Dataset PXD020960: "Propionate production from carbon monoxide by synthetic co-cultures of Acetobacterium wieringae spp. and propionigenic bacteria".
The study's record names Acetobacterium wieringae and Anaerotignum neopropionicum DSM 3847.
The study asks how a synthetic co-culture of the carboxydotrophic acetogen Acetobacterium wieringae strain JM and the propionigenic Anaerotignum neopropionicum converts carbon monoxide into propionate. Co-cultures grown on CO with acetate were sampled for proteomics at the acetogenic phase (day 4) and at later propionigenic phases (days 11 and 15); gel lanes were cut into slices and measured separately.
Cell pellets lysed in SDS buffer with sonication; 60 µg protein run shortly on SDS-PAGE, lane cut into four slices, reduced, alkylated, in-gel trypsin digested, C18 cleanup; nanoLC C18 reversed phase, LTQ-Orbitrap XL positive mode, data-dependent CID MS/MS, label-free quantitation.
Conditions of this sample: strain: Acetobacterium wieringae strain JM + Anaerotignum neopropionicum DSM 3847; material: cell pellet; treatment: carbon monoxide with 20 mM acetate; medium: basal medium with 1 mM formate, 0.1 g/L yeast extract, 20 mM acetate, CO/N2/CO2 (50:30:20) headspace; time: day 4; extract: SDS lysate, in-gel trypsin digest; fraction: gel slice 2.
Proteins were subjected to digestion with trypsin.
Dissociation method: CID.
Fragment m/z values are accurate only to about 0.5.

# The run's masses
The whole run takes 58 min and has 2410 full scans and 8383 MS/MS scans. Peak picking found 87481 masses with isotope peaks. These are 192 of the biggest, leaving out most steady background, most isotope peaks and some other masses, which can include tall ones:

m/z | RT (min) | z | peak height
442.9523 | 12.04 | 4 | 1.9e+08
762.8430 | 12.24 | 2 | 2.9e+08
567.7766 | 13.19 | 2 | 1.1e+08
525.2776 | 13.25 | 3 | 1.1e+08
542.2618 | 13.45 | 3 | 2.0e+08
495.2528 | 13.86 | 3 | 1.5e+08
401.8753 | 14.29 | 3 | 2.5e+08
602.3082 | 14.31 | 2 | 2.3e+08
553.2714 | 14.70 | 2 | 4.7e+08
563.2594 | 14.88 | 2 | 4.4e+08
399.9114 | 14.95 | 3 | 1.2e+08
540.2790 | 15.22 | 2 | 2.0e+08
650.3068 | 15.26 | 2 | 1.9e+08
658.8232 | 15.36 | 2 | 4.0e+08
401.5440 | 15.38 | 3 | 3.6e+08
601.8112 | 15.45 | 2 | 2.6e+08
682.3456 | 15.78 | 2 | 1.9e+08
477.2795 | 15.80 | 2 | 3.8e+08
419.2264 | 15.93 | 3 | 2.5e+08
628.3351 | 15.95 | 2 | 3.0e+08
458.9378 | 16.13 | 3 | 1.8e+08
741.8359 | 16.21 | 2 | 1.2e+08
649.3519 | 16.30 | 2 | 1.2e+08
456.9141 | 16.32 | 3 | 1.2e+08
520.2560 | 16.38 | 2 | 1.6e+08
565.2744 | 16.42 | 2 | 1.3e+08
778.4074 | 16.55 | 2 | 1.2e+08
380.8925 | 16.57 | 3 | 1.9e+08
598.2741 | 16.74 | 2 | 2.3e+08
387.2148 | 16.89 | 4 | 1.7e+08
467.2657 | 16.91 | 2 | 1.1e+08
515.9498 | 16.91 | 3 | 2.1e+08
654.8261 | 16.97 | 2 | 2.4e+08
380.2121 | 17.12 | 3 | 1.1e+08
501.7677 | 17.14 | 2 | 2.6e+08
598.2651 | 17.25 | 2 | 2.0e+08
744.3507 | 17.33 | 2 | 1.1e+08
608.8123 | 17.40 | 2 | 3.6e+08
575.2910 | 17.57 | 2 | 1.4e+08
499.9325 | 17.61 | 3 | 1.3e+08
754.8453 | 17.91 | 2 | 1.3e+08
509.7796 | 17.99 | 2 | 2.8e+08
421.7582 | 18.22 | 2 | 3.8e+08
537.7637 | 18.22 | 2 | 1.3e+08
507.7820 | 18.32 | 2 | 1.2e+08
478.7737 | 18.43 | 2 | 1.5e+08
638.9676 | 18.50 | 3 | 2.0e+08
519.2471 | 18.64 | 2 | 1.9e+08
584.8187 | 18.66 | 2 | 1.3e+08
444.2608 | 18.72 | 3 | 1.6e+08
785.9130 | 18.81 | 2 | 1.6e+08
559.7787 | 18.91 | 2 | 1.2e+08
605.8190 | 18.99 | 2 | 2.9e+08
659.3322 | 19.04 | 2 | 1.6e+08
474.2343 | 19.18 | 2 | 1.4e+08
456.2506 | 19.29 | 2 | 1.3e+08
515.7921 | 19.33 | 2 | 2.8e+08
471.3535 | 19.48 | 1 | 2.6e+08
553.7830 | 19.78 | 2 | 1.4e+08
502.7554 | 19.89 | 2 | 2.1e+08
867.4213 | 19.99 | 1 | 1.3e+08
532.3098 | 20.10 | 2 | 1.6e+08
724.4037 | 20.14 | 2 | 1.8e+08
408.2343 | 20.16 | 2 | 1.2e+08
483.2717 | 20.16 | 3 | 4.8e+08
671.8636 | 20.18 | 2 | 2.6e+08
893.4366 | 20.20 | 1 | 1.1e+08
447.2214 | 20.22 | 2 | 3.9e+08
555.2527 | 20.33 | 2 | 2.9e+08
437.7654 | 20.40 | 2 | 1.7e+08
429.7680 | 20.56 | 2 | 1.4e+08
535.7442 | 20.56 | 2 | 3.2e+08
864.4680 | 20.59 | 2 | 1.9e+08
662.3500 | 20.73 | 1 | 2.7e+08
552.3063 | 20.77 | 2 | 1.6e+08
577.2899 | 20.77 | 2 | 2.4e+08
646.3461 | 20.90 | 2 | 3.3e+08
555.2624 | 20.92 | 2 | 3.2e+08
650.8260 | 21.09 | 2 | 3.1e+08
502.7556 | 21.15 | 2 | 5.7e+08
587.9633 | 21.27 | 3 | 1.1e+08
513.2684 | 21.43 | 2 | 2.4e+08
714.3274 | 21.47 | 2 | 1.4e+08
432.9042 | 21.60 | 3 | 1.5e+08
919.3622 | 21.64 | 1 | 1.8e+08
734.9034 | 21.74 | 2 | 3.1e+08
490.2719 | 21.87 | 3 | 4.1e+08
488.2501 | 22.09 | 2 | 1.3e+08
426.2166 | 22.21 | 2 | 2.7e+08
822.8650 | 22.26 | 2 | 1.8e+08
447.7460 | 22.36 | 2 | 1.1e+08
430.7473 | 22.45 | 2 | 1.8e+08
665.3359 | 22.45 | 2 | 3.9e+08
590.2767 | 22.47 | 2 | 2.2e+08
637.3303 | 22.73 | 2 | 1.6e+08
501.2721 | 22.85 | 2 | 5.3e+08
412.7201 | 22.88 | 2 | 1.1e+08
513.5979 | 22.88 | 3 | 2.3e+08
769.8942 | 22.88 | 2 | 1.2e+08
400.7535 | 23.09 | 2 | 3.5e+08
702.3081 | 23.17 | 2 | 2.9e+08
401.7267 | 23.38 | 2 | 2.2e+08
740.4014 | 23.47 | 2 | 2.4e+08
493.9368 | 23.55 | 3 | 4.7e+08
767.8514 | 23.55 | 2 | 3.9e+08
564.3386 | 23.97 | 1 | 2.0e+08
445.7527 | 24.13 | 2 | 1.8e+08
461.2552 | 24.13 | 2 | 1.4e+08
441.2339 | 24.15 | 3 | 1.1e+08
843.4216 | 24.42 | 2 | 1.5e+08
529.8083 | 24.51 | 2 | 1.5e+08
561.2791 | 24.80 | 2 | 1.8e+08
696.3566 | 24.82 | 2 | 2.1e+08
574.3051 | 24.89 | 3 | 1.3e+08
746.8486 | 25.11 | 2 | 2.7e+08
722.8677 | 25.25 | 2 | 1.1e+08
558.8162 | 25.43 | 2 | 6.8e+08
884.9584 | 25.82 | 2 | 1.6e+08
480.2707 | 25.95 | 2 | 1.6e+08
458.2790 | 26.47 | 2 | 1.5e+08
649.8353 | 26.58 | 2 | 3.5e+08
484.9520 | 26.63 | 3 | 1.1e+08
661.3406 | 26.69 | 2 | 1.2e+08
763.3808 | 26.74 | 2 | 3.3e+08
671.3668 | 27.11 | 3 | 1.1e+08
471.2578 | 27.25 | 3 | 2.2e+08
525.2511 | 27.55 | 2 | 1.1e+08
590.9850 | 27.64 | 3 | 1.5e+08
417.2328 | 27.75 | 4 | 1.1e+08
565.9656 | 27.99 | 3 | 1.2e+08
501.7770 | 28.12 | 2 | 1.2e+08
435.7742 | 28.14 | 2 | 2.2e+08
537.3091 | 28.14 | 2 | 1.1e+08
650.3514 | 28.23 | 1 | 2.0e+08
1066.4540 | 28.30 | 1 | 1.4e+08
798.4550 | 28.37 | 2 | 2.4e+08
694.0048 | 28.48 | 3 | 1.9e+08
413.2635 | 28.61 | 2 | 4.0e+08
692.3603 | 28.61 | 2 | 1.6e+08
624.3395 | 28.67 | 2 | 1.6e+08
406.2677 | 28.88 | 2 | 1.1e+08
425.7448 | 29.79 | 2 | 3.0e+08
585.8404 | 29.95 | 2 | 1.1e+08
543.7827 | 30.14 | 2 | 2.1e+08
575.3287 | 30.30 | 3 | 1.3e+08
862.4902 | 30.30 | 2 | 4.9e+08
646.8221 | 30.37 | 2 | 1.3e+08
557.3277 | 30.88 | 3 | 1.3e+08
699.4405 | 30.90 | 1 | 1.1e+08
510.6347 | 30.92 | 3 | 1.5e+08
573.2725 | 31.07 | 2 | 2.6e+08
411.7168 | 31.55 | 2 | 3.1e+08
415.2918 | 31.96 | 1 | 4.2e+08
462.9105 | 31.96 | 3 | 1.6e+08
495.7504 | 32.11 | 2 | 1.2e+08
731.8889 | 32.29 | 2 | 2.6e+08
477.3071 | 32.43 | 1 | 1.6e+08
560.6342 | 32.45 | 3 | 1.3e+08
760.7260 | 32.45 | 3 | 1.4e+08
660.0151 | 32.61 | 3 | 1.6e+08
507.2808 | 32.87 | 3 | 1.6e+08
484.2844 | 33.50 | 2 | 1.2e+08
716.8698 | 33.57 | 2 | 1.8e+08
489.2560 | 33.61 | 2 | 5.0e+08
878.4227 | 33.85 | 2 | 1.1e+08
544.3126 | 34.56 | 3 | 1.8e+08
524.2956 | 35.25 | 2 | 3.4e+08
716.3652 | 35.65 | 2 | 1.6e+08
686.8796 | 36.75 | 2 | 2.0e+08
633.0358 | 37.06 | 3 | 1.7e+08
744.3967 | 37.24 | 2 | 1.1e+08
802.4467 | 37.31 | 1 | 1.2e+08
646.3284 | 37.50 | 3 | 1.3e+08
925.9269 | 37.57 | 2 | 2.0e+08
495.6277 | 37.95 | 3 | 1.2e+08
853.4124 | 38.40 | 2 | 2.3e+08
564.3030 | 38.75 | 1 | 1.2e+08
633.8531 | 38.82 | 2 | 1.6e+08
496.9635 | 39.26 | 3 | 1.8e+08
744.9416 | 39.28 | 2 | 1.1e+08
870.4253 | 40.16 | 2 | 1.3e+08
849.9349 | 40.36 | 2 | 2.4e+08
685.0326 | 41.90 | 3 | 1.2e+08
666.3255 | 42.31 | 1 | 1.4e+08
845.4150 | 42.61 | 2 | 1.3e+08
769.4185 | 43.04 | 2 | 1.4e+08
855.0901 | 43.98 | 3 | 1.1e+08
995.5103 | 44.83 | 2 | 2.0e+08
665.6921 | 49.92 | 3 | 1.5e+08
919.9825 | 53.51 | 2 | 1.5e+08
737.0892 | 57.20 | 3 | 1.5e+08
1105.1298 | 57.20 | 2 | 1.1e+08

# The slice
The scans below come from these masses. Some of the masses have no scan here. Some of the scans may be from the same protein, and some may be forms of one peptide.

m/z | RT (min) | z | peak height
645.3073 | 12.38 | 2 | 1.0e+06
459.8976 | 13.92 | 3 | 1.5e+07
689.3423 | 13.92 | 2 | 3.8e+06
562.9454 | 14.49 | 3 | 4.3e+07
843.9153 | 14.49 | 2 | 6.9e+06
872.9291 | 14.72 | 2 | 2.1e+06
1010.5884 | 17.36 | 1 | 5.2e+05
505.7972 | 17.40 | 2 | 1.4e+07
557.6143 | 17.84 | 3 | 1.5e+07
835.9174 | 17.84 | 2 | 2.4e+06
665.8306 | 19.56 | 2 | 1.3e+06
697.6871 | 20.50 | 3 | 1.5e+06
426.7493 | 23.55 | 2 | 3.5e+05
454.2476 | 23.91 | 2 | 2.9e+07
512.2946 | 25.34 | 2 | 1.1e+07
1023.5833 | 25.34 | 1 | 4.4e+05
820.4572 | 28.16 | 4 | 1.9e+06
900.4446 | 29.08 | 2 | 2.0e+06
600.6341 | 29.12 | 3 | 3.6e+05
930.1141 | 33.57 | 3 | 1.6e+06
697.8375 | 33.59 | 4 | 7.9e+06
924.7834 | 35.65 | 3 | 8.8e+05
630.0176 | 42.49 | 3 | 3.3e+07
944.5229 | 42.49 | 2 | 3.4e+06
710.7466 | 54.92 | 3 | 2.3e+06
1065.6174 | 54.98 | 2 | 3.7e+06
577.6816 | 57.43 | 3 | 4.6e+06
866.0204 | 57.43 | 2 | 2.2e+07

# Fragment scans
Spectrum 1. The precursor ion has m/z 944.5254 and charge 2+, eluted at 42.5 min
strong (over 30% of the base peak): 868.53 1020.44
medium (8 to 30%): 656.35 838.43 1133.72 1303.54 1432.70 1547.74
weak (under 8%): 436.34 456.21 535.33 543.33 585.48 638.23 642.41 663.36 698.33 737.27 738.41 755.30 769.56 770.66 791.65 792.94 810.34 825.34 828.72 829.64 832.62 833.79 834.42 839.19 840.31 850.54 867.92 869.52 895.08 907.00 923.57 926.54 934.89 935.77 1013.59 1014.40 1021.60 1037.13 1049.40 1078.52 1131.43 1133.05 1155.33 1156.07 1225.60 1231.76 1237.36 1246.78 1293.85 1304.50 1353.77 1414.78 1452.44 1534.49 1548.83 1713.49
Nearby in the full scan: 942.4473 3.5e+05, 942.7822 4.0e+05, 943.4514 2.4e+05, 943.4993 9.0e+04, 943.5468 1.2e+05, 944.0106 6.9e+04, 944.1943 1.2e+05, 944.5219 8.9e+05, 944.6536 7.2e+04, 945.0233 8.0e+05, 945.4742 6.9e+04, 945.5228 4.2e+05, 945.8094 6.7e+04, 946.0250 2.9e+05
Assignment: VLKDEGLLPIFQVTC(cam)R
Posterior probability: 99%
Protein: Methylenetetrahydrofolate reductase (yitJ, A0A1F2PCV5)
Marked peaks:
y8	1020.44
b8	868.53
y9	1133.72
y14++	838.43
y11	1303.54
y13	1547.74
y12	1432.70
b7	755.30
y6	810.34
b8-H2O	850.54
b10	1078.52
y8 M+1	1021.60
b11	1225.60
y5	663.36
y10	1246.78
y7	923.57
b4	456.21
b12	1353.77
y3	436.34
b5	585.48
y11 M+1	1304.50
b8 M+1	869.52
y13 M+1	1548.83

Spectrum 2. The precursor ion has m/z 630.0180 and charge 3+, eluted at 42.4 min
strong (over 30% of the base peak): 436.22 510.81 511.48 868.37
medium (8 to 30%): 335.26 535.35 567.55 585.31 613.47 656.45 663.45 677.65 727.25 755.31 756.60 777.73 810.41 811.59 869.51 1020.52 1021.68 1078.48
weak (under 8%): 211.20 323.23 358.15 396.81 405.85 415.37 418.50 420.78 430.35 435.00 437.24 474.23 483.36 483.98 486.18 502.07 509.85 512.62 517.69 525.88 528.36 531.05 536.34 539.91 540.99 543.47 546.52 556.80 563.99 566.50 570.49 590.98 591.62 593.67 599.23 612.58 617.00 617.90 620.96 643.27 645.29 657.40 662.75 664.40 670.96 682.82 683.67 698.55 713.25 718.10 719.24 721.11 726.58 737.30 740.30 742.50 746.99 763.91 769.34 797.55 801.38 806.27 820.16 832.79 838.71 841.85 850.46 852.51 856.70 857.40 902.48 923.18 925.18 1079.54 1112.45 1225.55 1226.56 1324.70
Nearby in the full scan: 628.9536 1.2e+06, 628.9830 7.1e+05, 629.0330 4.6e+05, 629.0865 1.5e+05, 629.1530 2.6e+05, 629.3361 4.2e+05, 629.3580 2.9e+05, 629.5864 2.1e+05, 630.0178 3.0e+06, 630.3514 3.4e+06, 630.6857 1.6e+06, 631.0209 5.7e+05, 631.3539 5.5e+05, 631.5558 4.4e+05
Same neutral mass as scan 1, in a different charge state and at about the same time. Shared peaks include that scan's b7, b8, b10, y3, y5, y6, y8 and y14++.
Assignment: VLKDEGLLPIFQVTC(cam)R
Posterior probability: 99%
Protein: Methylenetetrahydrofolate reductase (yitJ, A0A1F2PCV5)
Marked peaks:
y8++	510.81
b8	868.37
y3	436.22
y6	810.41
y9++	567.55
y4	535.35
b7	755.31
y5	663.45
y8	1020.52
b13++	727.25
b8 M+1	869.51
b11++	613.47
b14++	777.73
b10	1078.48
y6 M+1	811.59
b12++	677.65
y2	335.26
b5	585.31
y8 M+1	1021.68
y5 M+1	664.40
b8++	435.00
b10++	539.91
y14++	838.71
y3 M+1	437.24
y4 M+1	536.34
b10 M+1	1079.54
b9++	483.36

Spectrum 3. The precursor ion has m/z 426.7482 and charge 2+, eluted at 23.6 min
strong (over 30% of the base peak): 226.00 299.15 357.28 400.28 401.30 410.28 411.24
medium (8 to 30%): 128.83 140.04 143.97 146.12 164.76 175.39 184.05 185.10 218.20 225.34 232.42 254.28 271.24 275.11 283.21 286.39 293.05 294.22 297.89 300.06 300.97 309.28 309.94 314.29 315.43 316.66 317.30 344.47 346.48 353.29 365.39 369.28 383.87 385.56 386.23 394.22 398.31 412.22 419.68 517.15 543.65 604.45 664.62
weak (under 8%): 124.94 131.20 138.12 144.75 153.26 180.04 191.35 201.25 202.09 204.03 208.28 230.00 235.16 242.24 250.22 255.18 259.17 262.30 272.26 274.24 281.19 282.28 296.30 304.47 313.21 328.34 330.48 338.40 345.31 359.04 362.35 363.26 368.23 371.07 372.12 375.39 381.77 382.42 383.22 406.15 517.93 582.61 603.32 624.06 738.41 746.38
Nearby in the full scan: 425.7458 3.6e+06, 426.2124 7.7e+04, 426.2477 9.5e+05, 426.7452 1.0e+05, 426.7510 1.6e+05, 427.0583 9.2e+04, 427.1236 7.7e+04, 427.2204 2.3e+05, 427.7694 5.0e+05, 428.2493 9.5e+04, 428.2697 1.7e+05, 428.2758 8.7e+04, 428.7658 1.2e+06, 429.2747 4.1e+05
Assignment: not identified

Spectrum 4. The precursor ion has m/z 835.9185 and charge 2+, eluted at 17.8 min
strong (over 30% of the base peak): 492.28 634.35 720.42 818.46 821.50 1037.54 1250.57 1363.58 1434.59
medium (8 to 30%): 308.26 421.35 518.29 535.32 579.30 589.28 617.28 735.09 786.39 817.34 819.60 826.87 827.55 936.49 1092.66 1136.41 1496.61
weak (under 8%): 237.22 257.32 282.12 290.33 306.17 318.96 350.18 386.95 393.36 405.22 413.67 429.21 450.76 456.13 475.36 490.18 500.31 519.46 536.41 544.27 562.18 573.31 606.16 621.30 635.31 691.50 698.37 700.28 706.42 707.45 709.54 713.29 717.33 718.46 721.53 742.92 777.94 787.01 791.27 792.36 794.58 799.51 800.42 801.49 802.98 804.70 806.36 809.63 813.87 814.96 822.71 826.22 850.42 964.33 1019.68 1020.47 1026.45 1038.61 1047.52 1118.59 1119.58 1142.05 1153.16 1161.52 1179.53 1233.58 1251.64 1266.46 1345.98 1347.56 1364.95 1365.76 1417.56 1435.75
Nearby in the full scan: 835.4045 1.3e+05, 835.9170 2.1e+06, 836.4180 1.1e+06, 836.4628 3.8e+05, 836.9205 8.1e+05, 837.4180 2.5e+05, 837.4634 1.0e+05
Assignment: VHALNVTDNQSSVMR
Posterior probability: 99%
Protein: Methylenetetrahydrofolate reductase (yitJ, A0A1F2PCV5)
Marked peaks:
y9	1037.54
y13	1434.59
y11	1250.57
y7	821.50
y12	1363.58
y4	492.28
b6	634.35
y8	936.49
y14++	786.39
y10	1136.41
precursor-H2O++	826.87
b3	308.26
b14	1496.61
b6-NH3	617.28
b5-NH3	518.29
b10	1092.66
b5	535.32
b4	421.35
y5	579.30
b7-H2O	717.33
y9-NH3	1020.47
y13 M+1	1435.75
y9 M+1	1038.61
b11	1179.53
y3	405.22
y2	306.17
y10-NH3	1119.58
b2	237.22
b13	1365.76
b8	850.42
y10-H2O	1118.59
y11 M+1	1251.64
y11-NH3	1233.58
b11-H2O	1161.52
b6 M+1	635.31
a4	393.36
b5 M+1	536.41

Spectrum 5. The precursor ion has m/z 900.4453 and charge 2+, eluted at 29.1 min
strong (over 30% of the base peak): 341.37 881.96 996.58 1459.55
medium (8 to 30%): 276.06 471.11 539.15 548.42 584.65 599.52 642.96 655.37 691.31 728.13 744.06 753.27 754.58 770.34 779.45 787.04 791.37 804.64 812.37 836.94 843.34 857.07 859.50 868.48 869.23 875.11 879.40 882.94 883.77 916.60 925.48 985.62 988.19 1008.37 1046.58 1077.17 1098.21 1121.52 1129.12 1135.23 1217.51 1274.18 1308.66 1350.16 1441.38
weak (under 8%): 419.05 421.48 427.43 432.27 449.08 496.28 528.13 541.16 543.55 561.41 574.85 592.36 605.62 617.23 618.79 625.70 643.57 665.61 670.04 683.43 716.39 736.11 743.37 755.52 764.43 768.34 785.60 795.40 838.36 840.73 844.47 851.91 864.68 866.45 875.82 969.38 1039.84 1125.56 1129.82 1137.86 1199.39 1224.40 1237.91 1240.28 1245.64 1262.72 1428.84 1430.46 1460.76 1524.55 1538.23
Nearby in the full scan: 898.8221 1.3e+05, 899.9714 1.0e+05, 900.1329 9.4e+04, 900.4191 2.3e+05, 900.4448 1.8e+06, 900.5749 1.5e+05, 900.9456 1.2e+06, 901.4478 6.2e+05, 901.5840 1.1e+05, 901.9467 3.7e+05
Assignment: LEEGFDIAGNAVDGAPPK
Posterior probability: 99%
Protein: Methylenetetrahydrofolate reductase (yitJ, A0A1F2PCV5)
Marked peaks:
y11	996.58
b15	1459.55
y3	341.37
b7	804.64
y9	868.48
b6	691.31
b10	1046.58
y8	754.58
y10	925.48
y16++	779.45
a5	548.42
y8 M+1	755.52
y15	1428.84
y7	683.43

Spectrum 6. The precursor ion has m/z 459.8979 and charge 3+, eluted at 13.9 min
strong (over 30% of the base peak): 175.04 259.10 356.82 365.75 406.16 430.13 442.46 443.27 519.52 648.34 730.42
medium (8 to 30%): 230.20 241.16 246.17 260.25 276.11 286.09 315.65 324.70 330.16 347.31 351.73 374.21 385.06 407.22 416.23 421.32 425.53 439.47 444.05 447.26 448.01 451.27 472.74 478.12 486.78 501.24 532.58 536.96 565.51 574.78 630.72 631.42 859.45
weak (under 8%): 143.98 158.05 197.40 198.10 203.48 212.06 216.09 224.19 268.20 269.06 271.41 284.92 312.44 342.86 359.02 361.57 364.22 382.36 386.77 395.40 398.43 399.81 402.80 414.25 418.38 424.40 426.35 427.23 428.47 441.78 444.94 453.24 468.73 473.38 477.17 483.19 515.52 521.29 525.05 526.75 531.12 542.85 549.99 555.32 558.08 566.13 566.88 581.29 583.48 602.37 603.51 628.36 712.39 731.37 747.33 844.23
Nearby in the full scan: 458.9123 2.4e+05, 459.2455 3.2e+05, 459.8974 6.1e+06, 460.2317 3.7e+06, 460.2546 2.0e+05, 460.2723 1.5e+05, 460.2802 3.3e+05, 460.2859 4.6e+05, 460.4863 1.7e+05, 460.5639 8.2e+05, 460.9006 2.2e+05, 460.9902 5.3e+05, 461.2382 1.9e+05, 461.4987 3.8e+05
Assignment: TKAGDTGVEIC(cam)AR
Posterior probability: 99%
Protein: Methylenetetrahydrofolate reductase (yitJ, A0A1F2PCV5)
Marked peaks:
y5	648.34
y4	519.52
y3	406.16
b9++	430.13
b8	730.42
y1	175.04
b8++	365.75
b8-H2O++	356.82
b7	631.42
y11++	574.78
b10++	486.78
y5++	324.70
b9	859.45
y2	246.17
y3 M+1	407.22
b9-H2O++	421.32
y4-H2O	501.24
b2	230.20
y6++	374.21
b5	473.38
b8 M+1	731.37
y6	747.33

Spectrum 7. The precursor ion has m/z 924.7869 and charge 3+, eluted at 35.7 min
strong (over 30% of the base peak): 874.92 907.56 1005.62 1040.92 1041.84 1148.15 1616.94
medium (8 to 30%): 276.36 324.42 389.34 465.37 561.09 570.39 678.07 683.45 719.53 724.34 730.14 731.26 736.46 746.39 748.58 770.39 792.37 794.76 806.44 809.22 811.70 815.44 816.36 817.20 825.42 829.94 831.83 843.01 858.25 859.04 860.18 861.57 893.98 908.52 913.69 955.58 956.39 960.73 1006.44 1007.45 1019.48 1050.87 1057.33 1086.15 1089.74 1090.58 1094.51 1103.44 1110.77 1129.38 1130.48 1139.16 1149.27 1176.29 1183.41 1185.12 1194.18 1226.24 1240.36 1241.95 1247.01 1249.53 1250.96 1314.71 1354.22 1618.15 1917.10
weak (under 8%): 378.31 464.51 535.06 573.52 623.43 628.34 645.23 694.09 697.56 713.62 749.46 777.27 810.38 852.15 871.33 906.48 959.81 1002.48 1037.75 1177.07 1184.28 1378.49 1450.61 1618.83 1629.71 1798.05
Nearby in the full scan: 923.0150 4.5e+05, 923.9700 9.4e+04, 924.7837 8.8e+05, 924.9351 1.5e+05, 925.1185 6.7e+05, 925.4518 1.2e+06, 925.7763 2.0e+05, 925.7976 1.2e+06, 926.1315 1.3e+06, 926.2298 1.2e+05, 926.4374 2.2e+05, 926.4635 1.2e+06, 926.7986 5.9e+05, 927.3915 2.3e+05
Assignment: YMNANVAGVHVPDEMIAELQADKEK
Posterior probability: 90%
Protein: Methylenetetrahydrofolate reductase (yitJ, A0A1F2PCV5)
Marked peaks:
y19++	1040.92
y14	1616.94
y15++	858.25
b10	1057.33
b22++	1185.12
b7-H2O	746.39
y2	276.36
b22-H2O++	1176.29
b23++	1249.53
y14++	809.22
y8	960.73
b16++	871.33

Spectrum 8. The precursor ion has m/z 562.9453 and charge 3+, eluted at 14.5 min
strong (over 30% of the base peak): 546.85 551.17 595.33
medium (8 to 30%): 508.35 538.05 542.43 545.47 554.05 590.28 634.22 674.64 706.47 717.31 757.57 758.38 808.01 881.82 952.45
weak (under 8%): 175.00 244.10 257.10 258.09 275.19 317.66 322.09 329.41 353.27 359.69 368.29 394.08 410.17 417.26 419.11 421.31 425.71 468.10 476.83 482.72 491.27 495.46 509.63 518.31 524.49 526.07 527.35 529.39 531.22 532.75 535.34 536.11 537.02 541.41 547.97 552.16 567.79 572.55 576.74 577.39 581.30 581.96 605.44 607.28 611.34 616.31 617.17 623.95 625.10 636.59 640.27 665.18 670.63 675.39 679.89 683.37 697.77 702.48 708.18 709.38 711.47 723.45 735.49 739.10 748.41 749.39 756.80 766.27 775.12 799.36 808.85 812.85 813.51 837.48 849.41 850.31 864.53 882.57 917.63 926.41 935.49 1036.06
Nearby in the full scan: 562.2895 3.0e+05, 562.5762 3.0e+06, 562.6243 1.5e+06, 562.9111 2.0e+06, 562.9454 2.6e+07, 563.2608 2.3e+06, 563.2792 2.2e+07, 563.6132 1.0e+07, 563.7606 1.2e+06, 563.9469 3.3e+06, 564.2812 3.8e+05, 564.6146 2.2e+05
Relative to scan 4, this peptide measures about 15.99 Da heavier. Recurring here: scan 4's b5. Moved by the same mass: that scan's y2 to 322.09, y4 to 508.35, y5 to 595.33, y7 to 837.48, y8 to 952.45.
Assignment: VHALNVTDNQSSVM(ox)R
Posterior probability: 99%
Protein: Methylenetetrahydrofolate reductase (yitJ, A0A1F2PCV5)
Marked peaks:
b10++	546.85
y5	595.33
b10-H2O++	538.05
y4	508.35
b11++	590.28
y6-NH3	706.47
y8	952.45
b13-H2O++	674.64
y2	322.09
b7	735.49
y7	837.48
b5	535.34
y6	723.45

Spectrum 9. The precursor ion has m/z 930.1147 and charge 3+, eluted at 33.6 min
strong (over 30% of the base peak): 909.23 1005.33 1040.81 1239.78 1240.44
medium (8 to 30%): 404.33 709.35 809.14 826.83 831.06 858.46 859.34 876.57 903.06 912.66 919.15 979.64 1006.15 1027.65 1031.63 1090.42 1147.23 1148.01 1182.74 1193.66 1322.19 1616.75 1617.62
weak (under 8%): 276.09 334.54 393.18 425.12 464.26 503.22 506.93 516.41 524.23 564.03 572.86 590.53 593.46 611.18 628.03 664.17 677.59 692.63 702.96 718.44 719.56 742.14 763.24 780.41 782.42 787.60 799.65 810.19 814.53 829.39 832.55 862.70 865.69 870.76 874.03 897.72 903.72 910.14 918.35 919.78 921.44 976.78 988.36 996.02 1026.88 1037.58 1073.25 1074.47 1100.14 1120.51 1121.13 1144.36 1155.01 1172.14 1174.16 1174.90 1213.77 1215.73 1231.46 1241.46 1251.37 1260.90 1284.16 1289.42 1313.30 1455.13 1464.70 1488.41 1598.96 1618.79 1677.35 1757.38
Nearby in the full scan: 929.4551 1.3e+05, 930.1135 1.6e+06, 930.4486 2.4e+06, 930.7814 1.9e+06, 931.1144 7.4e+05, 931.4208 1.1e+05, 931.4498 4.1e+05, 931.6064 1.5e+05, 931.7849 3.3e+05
Compared with scan 7, the neutral mass is about 15.98 Da heavier. Shared peaks include that scan's y2, y14, y14++, y15++ and y19++.
Assignment: YM(ox)NANVAGVHVPDEMIAELQADKEK
Posterior probability: 99%
Protein: Methylenetetrahydrofolate reductase (yitJ, A0A1F2PCV5)
Marked peaks:
y19++	1040.81
y23++	1239.78
y18++	1005.33
y23+++	826.83
y14++	809.14
y21++	1147.23
y14	1616.75
y20++	1090.42
y22++	1182.74
y14 M+1	1617.62
y9	1031.63
b18++	979.64
y15++	858.46
b6	709.35
y3	404.33
y6	718.44
b7	780.41
y17++	976.78
y6 M+1	719.56
b3	425.12
y2	276.09
b20++	1100.14
y12++	702.96

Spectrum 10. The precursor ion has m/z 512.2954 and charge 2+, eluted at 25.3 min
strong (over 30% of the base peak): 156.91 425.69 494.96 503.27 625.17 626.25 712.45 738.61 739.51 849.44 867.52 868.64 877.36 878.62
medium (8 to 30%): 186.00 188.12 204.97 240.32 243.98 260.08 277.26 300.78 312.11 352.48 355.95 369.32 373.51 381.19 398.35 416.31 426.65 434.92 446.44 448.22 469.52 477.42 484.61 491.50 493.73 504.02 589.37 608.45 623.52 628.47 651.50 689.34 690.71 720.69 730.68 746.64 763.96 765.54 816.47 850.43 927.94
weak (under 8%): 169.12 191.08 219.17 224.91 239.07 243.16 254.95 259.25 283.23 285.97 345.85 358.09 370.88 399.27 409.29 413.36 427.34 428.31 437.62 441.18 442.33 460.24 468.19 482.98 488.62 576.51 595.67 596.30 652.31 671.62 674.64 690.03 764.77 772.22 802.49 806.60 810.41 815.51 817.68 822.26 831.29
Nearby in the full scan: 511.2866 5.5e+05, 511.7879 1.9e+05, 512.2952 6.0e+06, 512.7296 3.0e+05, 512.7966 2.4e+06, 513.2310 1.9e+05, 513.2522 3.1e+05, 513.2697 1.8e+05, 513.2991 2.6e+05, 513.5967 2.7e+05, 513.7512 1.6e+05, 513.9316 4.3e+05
Assignment: GVELDHLIK
Posterior probability: 98%
Protein: Methylenetetrahydrofolate reductase (yitJ, A0A1F2PCV5)
Marked peaks:
y7	867.52
b8	877.36
y6	738.61
y5	625.17
y7 M+1	868.64
precursor-H2O++	503.27
y6 M+1	739.51
b2	156.91
y2	260.08
b4-H2O	381.19
y2-NH3	243.16
b3	285.97

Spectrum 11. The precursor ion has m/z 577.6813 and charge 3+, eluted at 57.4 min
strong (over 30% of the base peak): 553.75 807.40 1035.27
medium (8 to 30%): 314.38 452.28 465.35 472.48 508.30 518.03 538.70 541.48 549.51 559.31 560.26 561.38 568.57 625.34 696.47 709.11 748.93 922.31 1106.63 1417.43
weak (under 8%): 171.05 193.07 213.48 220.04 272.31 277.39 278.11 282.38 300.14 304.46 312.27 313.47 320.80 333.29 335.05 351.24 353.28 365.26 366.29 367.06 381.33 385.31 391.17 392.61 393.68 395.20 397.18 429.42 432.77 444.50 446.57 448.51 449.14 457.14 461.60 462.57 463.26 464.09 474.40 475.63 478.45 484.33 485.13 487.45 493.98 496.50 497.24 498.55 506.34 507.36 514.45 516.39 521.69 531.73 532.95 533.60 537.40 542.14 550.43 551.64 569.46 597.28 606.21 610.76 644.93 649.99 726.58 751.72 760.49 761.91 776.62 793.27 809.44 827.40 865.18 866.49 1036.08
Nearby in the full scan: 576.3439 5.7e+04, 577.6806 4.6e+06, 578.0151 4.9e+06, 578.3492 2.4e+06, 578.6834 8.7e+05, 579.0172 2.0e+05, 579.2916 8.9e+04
Assignment: IPEILDLAGIAPITPVV
Posterior probability: 90%
Protein: Methylenetetrahydrofolate reductase (yitJ, A0A1F2PCV5)
Marked peaks:
b16++	807.40
b11++	553.75
b10	1035.27
y6	625.34
b15-H2O++	748.93
y7	696.47
b10++	518.03
y3	314.38
b14++	709.11
b11	1106.63
b9	922.31
y8	809.44
b10 M+1	1036.08
y9	866.49
y4-H2O	397.18
b2-H2O	193.07

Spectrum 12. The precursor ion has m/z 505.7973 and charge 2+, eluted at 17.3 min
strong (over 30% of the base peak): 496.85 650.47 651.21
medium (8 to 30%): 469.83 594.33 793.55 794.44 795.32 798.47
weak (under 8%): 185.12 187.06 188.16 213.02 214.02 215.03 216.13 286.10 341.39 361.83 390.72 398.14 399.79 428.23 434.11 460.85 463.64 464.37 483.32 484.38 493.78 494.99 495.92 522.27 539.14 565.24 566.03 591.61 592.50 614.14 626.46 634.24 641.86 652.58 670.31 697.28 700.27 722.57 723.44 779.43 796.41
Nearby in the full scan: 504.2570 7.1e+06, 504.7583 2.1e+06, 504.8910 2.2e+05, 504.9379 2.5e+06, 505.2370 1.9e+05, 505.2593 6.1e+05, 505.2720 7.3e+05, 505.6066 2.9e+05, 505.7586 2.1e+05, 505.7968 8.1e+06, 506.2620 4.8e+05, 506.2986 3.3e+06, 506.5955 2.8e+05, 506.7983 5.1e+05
Assignment: VLTAEVGPPK
Posterior probability: 99%
Protein: Methylenetetrahydrofolate reductase (yitJ, A0A1F2PCV5)
Marked peaks:
precursor-H2O++	496.85
y8	798.47
b2	213.02
b7	670.31
a2	185.12
a3	286.10
y8++	399.79
y4	398.14

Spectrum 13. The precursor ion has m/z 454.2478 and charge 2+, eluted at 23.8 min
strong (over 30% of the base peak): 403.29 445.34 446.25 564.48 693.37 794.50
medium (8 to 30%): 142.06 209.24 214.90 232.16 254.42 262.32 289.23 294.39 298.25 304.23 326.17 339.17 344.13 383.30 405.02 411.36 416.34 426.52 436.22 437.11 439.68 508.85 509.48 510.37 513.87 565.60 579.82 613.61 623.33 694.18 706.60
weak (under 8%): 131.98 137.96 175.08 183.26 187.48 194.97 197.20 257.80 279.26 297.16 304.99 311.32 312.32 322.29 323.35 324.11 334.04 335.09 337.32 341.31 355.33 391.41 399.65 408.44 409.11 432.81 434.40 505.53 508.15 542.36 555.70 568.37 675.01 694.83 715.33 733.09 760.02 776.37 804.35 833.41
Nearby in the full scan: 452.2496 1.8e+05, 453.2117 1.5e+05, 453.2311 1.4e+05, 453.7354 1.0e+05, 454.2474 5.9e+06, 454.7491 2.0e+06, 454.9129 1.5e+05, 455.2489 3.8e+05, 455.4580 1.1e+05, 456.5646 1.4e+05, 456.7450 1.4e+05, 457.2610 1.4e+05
Assignment: ITELFER
Posterior probability: 70%
Protein: Methylenetetrahydrofolate reductase (yitJ, A0A1F2PCV5), if the peptide is right
Marked peaks:
y5	693.37
precursor-H2O++	445.34
y6	794.50
y4	564.48
b3	344.13
b3-H2O	326.17
y4 M+1	565.60
y5 M+1	694.18
y2	304.23
b6-H2O	715.33
y6-H2O	776.37
y1	175.08
b2-H2O	197.20

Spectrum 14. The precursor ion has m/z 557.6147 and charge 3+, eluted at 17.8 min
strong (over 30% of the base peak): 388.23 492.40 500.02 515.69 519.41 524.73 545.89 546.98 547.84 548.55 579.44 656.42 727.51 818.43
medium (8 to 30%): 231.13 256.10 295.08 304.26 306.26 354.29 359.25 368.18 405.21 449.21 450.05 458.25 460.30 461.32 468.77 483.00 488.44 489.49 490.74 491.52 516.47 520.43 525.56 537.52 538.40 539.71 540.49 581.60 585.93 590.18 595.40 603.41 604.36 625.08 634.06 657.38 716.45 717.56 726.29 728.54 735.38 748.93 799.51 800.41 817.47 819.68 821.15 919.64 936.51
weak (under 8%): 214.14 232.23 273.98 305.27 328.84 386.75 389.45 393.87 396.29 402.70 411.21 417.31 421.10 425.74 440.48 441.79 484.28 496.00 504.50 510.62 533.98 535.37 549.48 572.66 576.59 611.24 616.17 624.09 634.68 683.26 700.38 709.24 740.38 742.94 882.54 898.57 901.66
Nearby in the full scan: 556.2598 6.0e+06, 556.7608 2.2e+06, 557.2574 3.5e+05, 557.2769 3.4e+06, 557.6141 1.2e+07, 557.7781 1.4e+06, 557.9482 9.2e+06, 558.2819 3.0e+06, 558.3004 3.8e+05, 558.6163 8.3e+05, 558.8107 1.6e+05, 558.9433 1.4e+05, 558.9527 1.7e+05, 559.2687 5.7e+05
The same neutral mass as scan 4, in a different charge state and at about the same time. The peaks in common include scan 4's b5, y2, y3, y4, y5 and y8.
Assignment: VHALNVTDNQSSVMR
Posterior probability: 99%
Protein: Methylenetetrahydrofolate reductase (yitJ, A0A1F2PCV5)
Marked peaks:
y5	579.44
y4	492.40
y14+++	524.73
y9++	519.41
b12++	634.06
y2	306.26
b7	735.38
y6++	354.29
b9++	483.00
y8	936.51
b14++	748.93
b7++	368.18
y3	405.21
y8++	468.77
b8++	425.74
b5	535.37
y7++	411.21

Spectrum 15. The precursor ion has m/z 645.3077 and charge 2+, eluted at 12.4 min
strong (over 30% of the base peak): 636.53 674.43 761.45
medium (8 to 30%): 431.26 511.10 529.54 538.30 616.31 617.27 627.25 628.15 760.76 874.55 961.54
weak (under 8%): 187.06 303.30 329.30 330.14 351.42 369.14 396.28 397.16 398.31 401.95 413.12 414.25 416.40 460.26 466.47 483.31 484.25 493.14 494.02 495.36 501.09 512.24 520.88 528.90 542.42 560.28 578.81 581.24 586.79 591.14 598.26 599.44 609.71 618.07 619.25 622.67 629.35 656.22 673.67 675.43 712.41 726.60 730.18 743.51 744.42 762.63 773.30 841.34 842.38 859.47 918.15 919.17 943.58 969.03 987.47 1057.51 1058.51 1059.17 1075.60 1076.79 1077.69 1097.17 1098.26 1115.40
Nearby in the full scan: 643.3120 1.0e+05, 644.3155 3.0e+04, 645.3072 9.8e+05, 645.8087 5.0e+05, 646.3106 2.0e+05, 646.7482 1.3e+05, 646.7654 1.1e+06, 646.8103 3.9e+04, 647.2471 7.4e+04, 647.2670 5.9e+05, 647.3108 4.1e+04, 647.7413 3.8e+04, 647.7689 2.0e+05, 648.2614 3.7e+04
Assignment: DVNSLSGGEQQR
Posterior probability: 99%
Protein: ABC transporter ATP-binding protein (FXB42_00165, A0A5D0WV58)
Marked peaks:
y7	761.45
precursor-H2O++	636.53
y6	674.43
y10-H2O++ or b5	529.54
y5	617.27
b5-H2O	511.10
y3	431.26
y10++	538.30
y8	874.55
b6	616.31
y9	961.54
y4	560.28
b6-H2O	598.26
b11	1115.40
y7-NH3	744.42
b9	859.47
b10	987.47
y7-H2O	743.51
b4-H2O	398.31
b9-H2O	841.34
y10	1075.60
b4	416.40
b8-H2O	712.41
y9-H2O	943.58
y7 M+1	762.63
y6 M+1	675.43
y10 M+1	1076.79

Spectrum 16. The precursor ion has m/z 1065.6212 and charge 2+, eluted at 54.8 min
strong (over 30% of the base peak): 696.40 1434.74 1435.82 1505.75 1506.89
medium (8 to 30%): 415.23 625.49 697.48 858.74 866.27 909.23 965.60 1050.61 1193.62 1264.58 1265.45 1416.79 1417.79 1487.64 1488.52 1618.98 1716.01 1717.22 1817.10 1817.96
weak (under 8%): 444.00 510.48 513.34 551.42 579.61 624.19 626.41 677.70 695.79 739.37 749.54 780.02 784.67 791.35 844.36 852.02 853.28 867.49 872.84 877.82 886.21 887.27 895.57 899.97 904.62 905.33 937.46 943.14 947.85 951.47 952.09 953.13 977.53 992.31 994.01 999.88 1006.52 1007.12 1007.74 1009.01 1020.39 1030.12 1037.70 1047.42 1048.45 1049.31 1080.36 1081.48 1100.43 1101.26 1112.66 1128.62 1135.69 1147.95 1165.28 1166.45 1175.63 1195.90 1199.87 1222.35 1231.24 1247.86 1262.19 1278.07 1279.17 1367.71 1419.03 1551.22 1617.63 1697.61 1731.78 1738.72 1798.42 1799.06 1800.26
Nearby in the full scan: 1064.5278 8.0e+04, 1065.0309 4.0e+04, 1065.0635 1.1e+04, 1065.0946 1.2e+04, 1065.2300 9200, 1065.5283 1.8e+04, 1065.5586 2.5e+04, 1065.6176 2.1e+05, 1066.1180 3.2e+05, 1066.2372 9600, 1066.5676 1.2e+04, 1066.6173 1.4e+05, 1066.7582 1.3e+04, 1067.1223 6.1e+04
Compared with scan 11, the neutral mass is about 399.21 Da heavier. The peaks in common include that scan's y6, y7 and y9. Shifted by that mass: that scan's b10 to 1434.74 (b13 here), b11 to 1505.75 (b14 here).
Assignment: ENRIPEILDLAGIAPITPVV
Posterior probability: 90%
Protein: Methylenetetrahydrofolate reductase (yitJ, A0A1F2PCV5)
Marked peaks:
b13	1434.74
b14	1505.75
y7	696.40
b14 M+1	1506.89
b13 M+1	1435.82
y6	625.49
b13-H2O	1416.79
b17	1817.10
b16	1716.01
y7 M+1	697.48
b17++	909.23
b11	1264.58
b10	1193.62
y9	866.27
b8	965.60
y11	1050.61
y4	415.23
b14-H2O	1487.64
b16++	858.74
b17 M+1	1817.96
b4	513.34
y6 M+1	626.41
b6	739.37
b17-H2O	1799.06
b17-H2O M+1	1800.26
b10-H2O	1175.63

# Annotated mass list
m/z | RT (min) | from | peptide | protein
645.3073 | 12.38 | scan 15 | DVNSLSGGEQQR | ABC transporter ATP-binding protein (A0A5D0WV58)
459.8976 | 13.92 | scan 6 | TKAGDTGVEIC(cam)AR | yitJ
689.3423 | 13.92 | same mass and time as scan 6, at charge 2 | TKAGDTGVEIC(cam)AR | yitJ
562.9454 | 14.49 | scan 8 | VHALNVTDNQSSVM(ox)R | yitJ
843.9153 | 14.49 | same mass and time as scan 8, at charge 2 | VHALNVTDNQSSVM(ox)R | yitJ
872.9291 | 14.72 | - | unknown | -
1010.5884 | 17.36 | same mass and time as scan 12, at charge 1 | VLTAEVGPPK | yitJ
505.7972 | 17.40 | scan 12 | VLTAEVGPPK | yitJ
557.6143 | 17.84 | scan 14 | VHALNVTDNQSSVMR | yitJ
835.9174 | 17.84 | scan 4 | VHALNVTDNQSSVMR | yitJ
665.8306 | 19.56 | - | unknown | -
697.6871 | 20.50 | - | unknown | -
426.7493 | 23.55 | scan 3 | unknown | -
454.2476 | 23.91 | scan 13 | ITELFER (uncertain) | yitJ, if the peptide is right
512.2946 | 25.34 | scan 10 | GVELDHLIK | yitJ
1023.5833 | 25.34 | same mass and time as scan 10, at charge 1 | GVELDHLIK | yitJ
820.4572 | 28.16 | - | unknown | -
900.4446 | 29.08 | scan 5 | LEEGFDIAGNAVDGAPPK | yitJ
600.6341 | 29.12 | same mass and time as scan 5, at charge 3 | LEEGFDIAGNAVDGAPPK | yitJ
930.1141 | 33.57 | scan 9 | YM(ox)NANVAGVHVPDEMIAELQADKEK | yitJ
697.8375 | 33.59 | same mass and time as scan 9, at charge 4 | YM(ox)NANVAGVHVPDEMIAELQADKEK | yitJ
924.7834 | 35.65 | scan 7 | YMNANVAGVHVPDEMIAELQADKEK | yitJ
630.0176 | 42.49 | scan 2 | VLKDEGLLPIFQVTC(cam)R | yitJ
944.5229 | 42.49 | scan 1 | VLKDEGLLPIFQVTC(cam)R | yitJ
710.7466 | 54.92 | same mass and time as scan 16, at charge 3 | ENRIPEILDLAGIAPITPVV | yitJ
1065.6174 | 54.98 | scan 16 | ENRIPEILDLAGIAPITPVV | yitJ
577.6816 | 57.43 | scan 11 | IPEILDLAGIAPITPVV | yitJ
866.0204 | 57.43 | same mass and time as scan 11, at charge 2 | IPEILDLAGIAPITPVV | yitJ

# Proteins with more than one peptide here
- Scans 1, 2, 4, 5, 6, 7, 8, 9, 10, 11, 12, 14 and 16: 9 peptides of Methylenetetrahydrofolate reductase (yitJ, A0A1F2PCV5). These scans cover residues 13-31, 41-55, 64-79, 135-152, 224-261 and 281-300 of its 300 residues. Scan 13 may belong here too.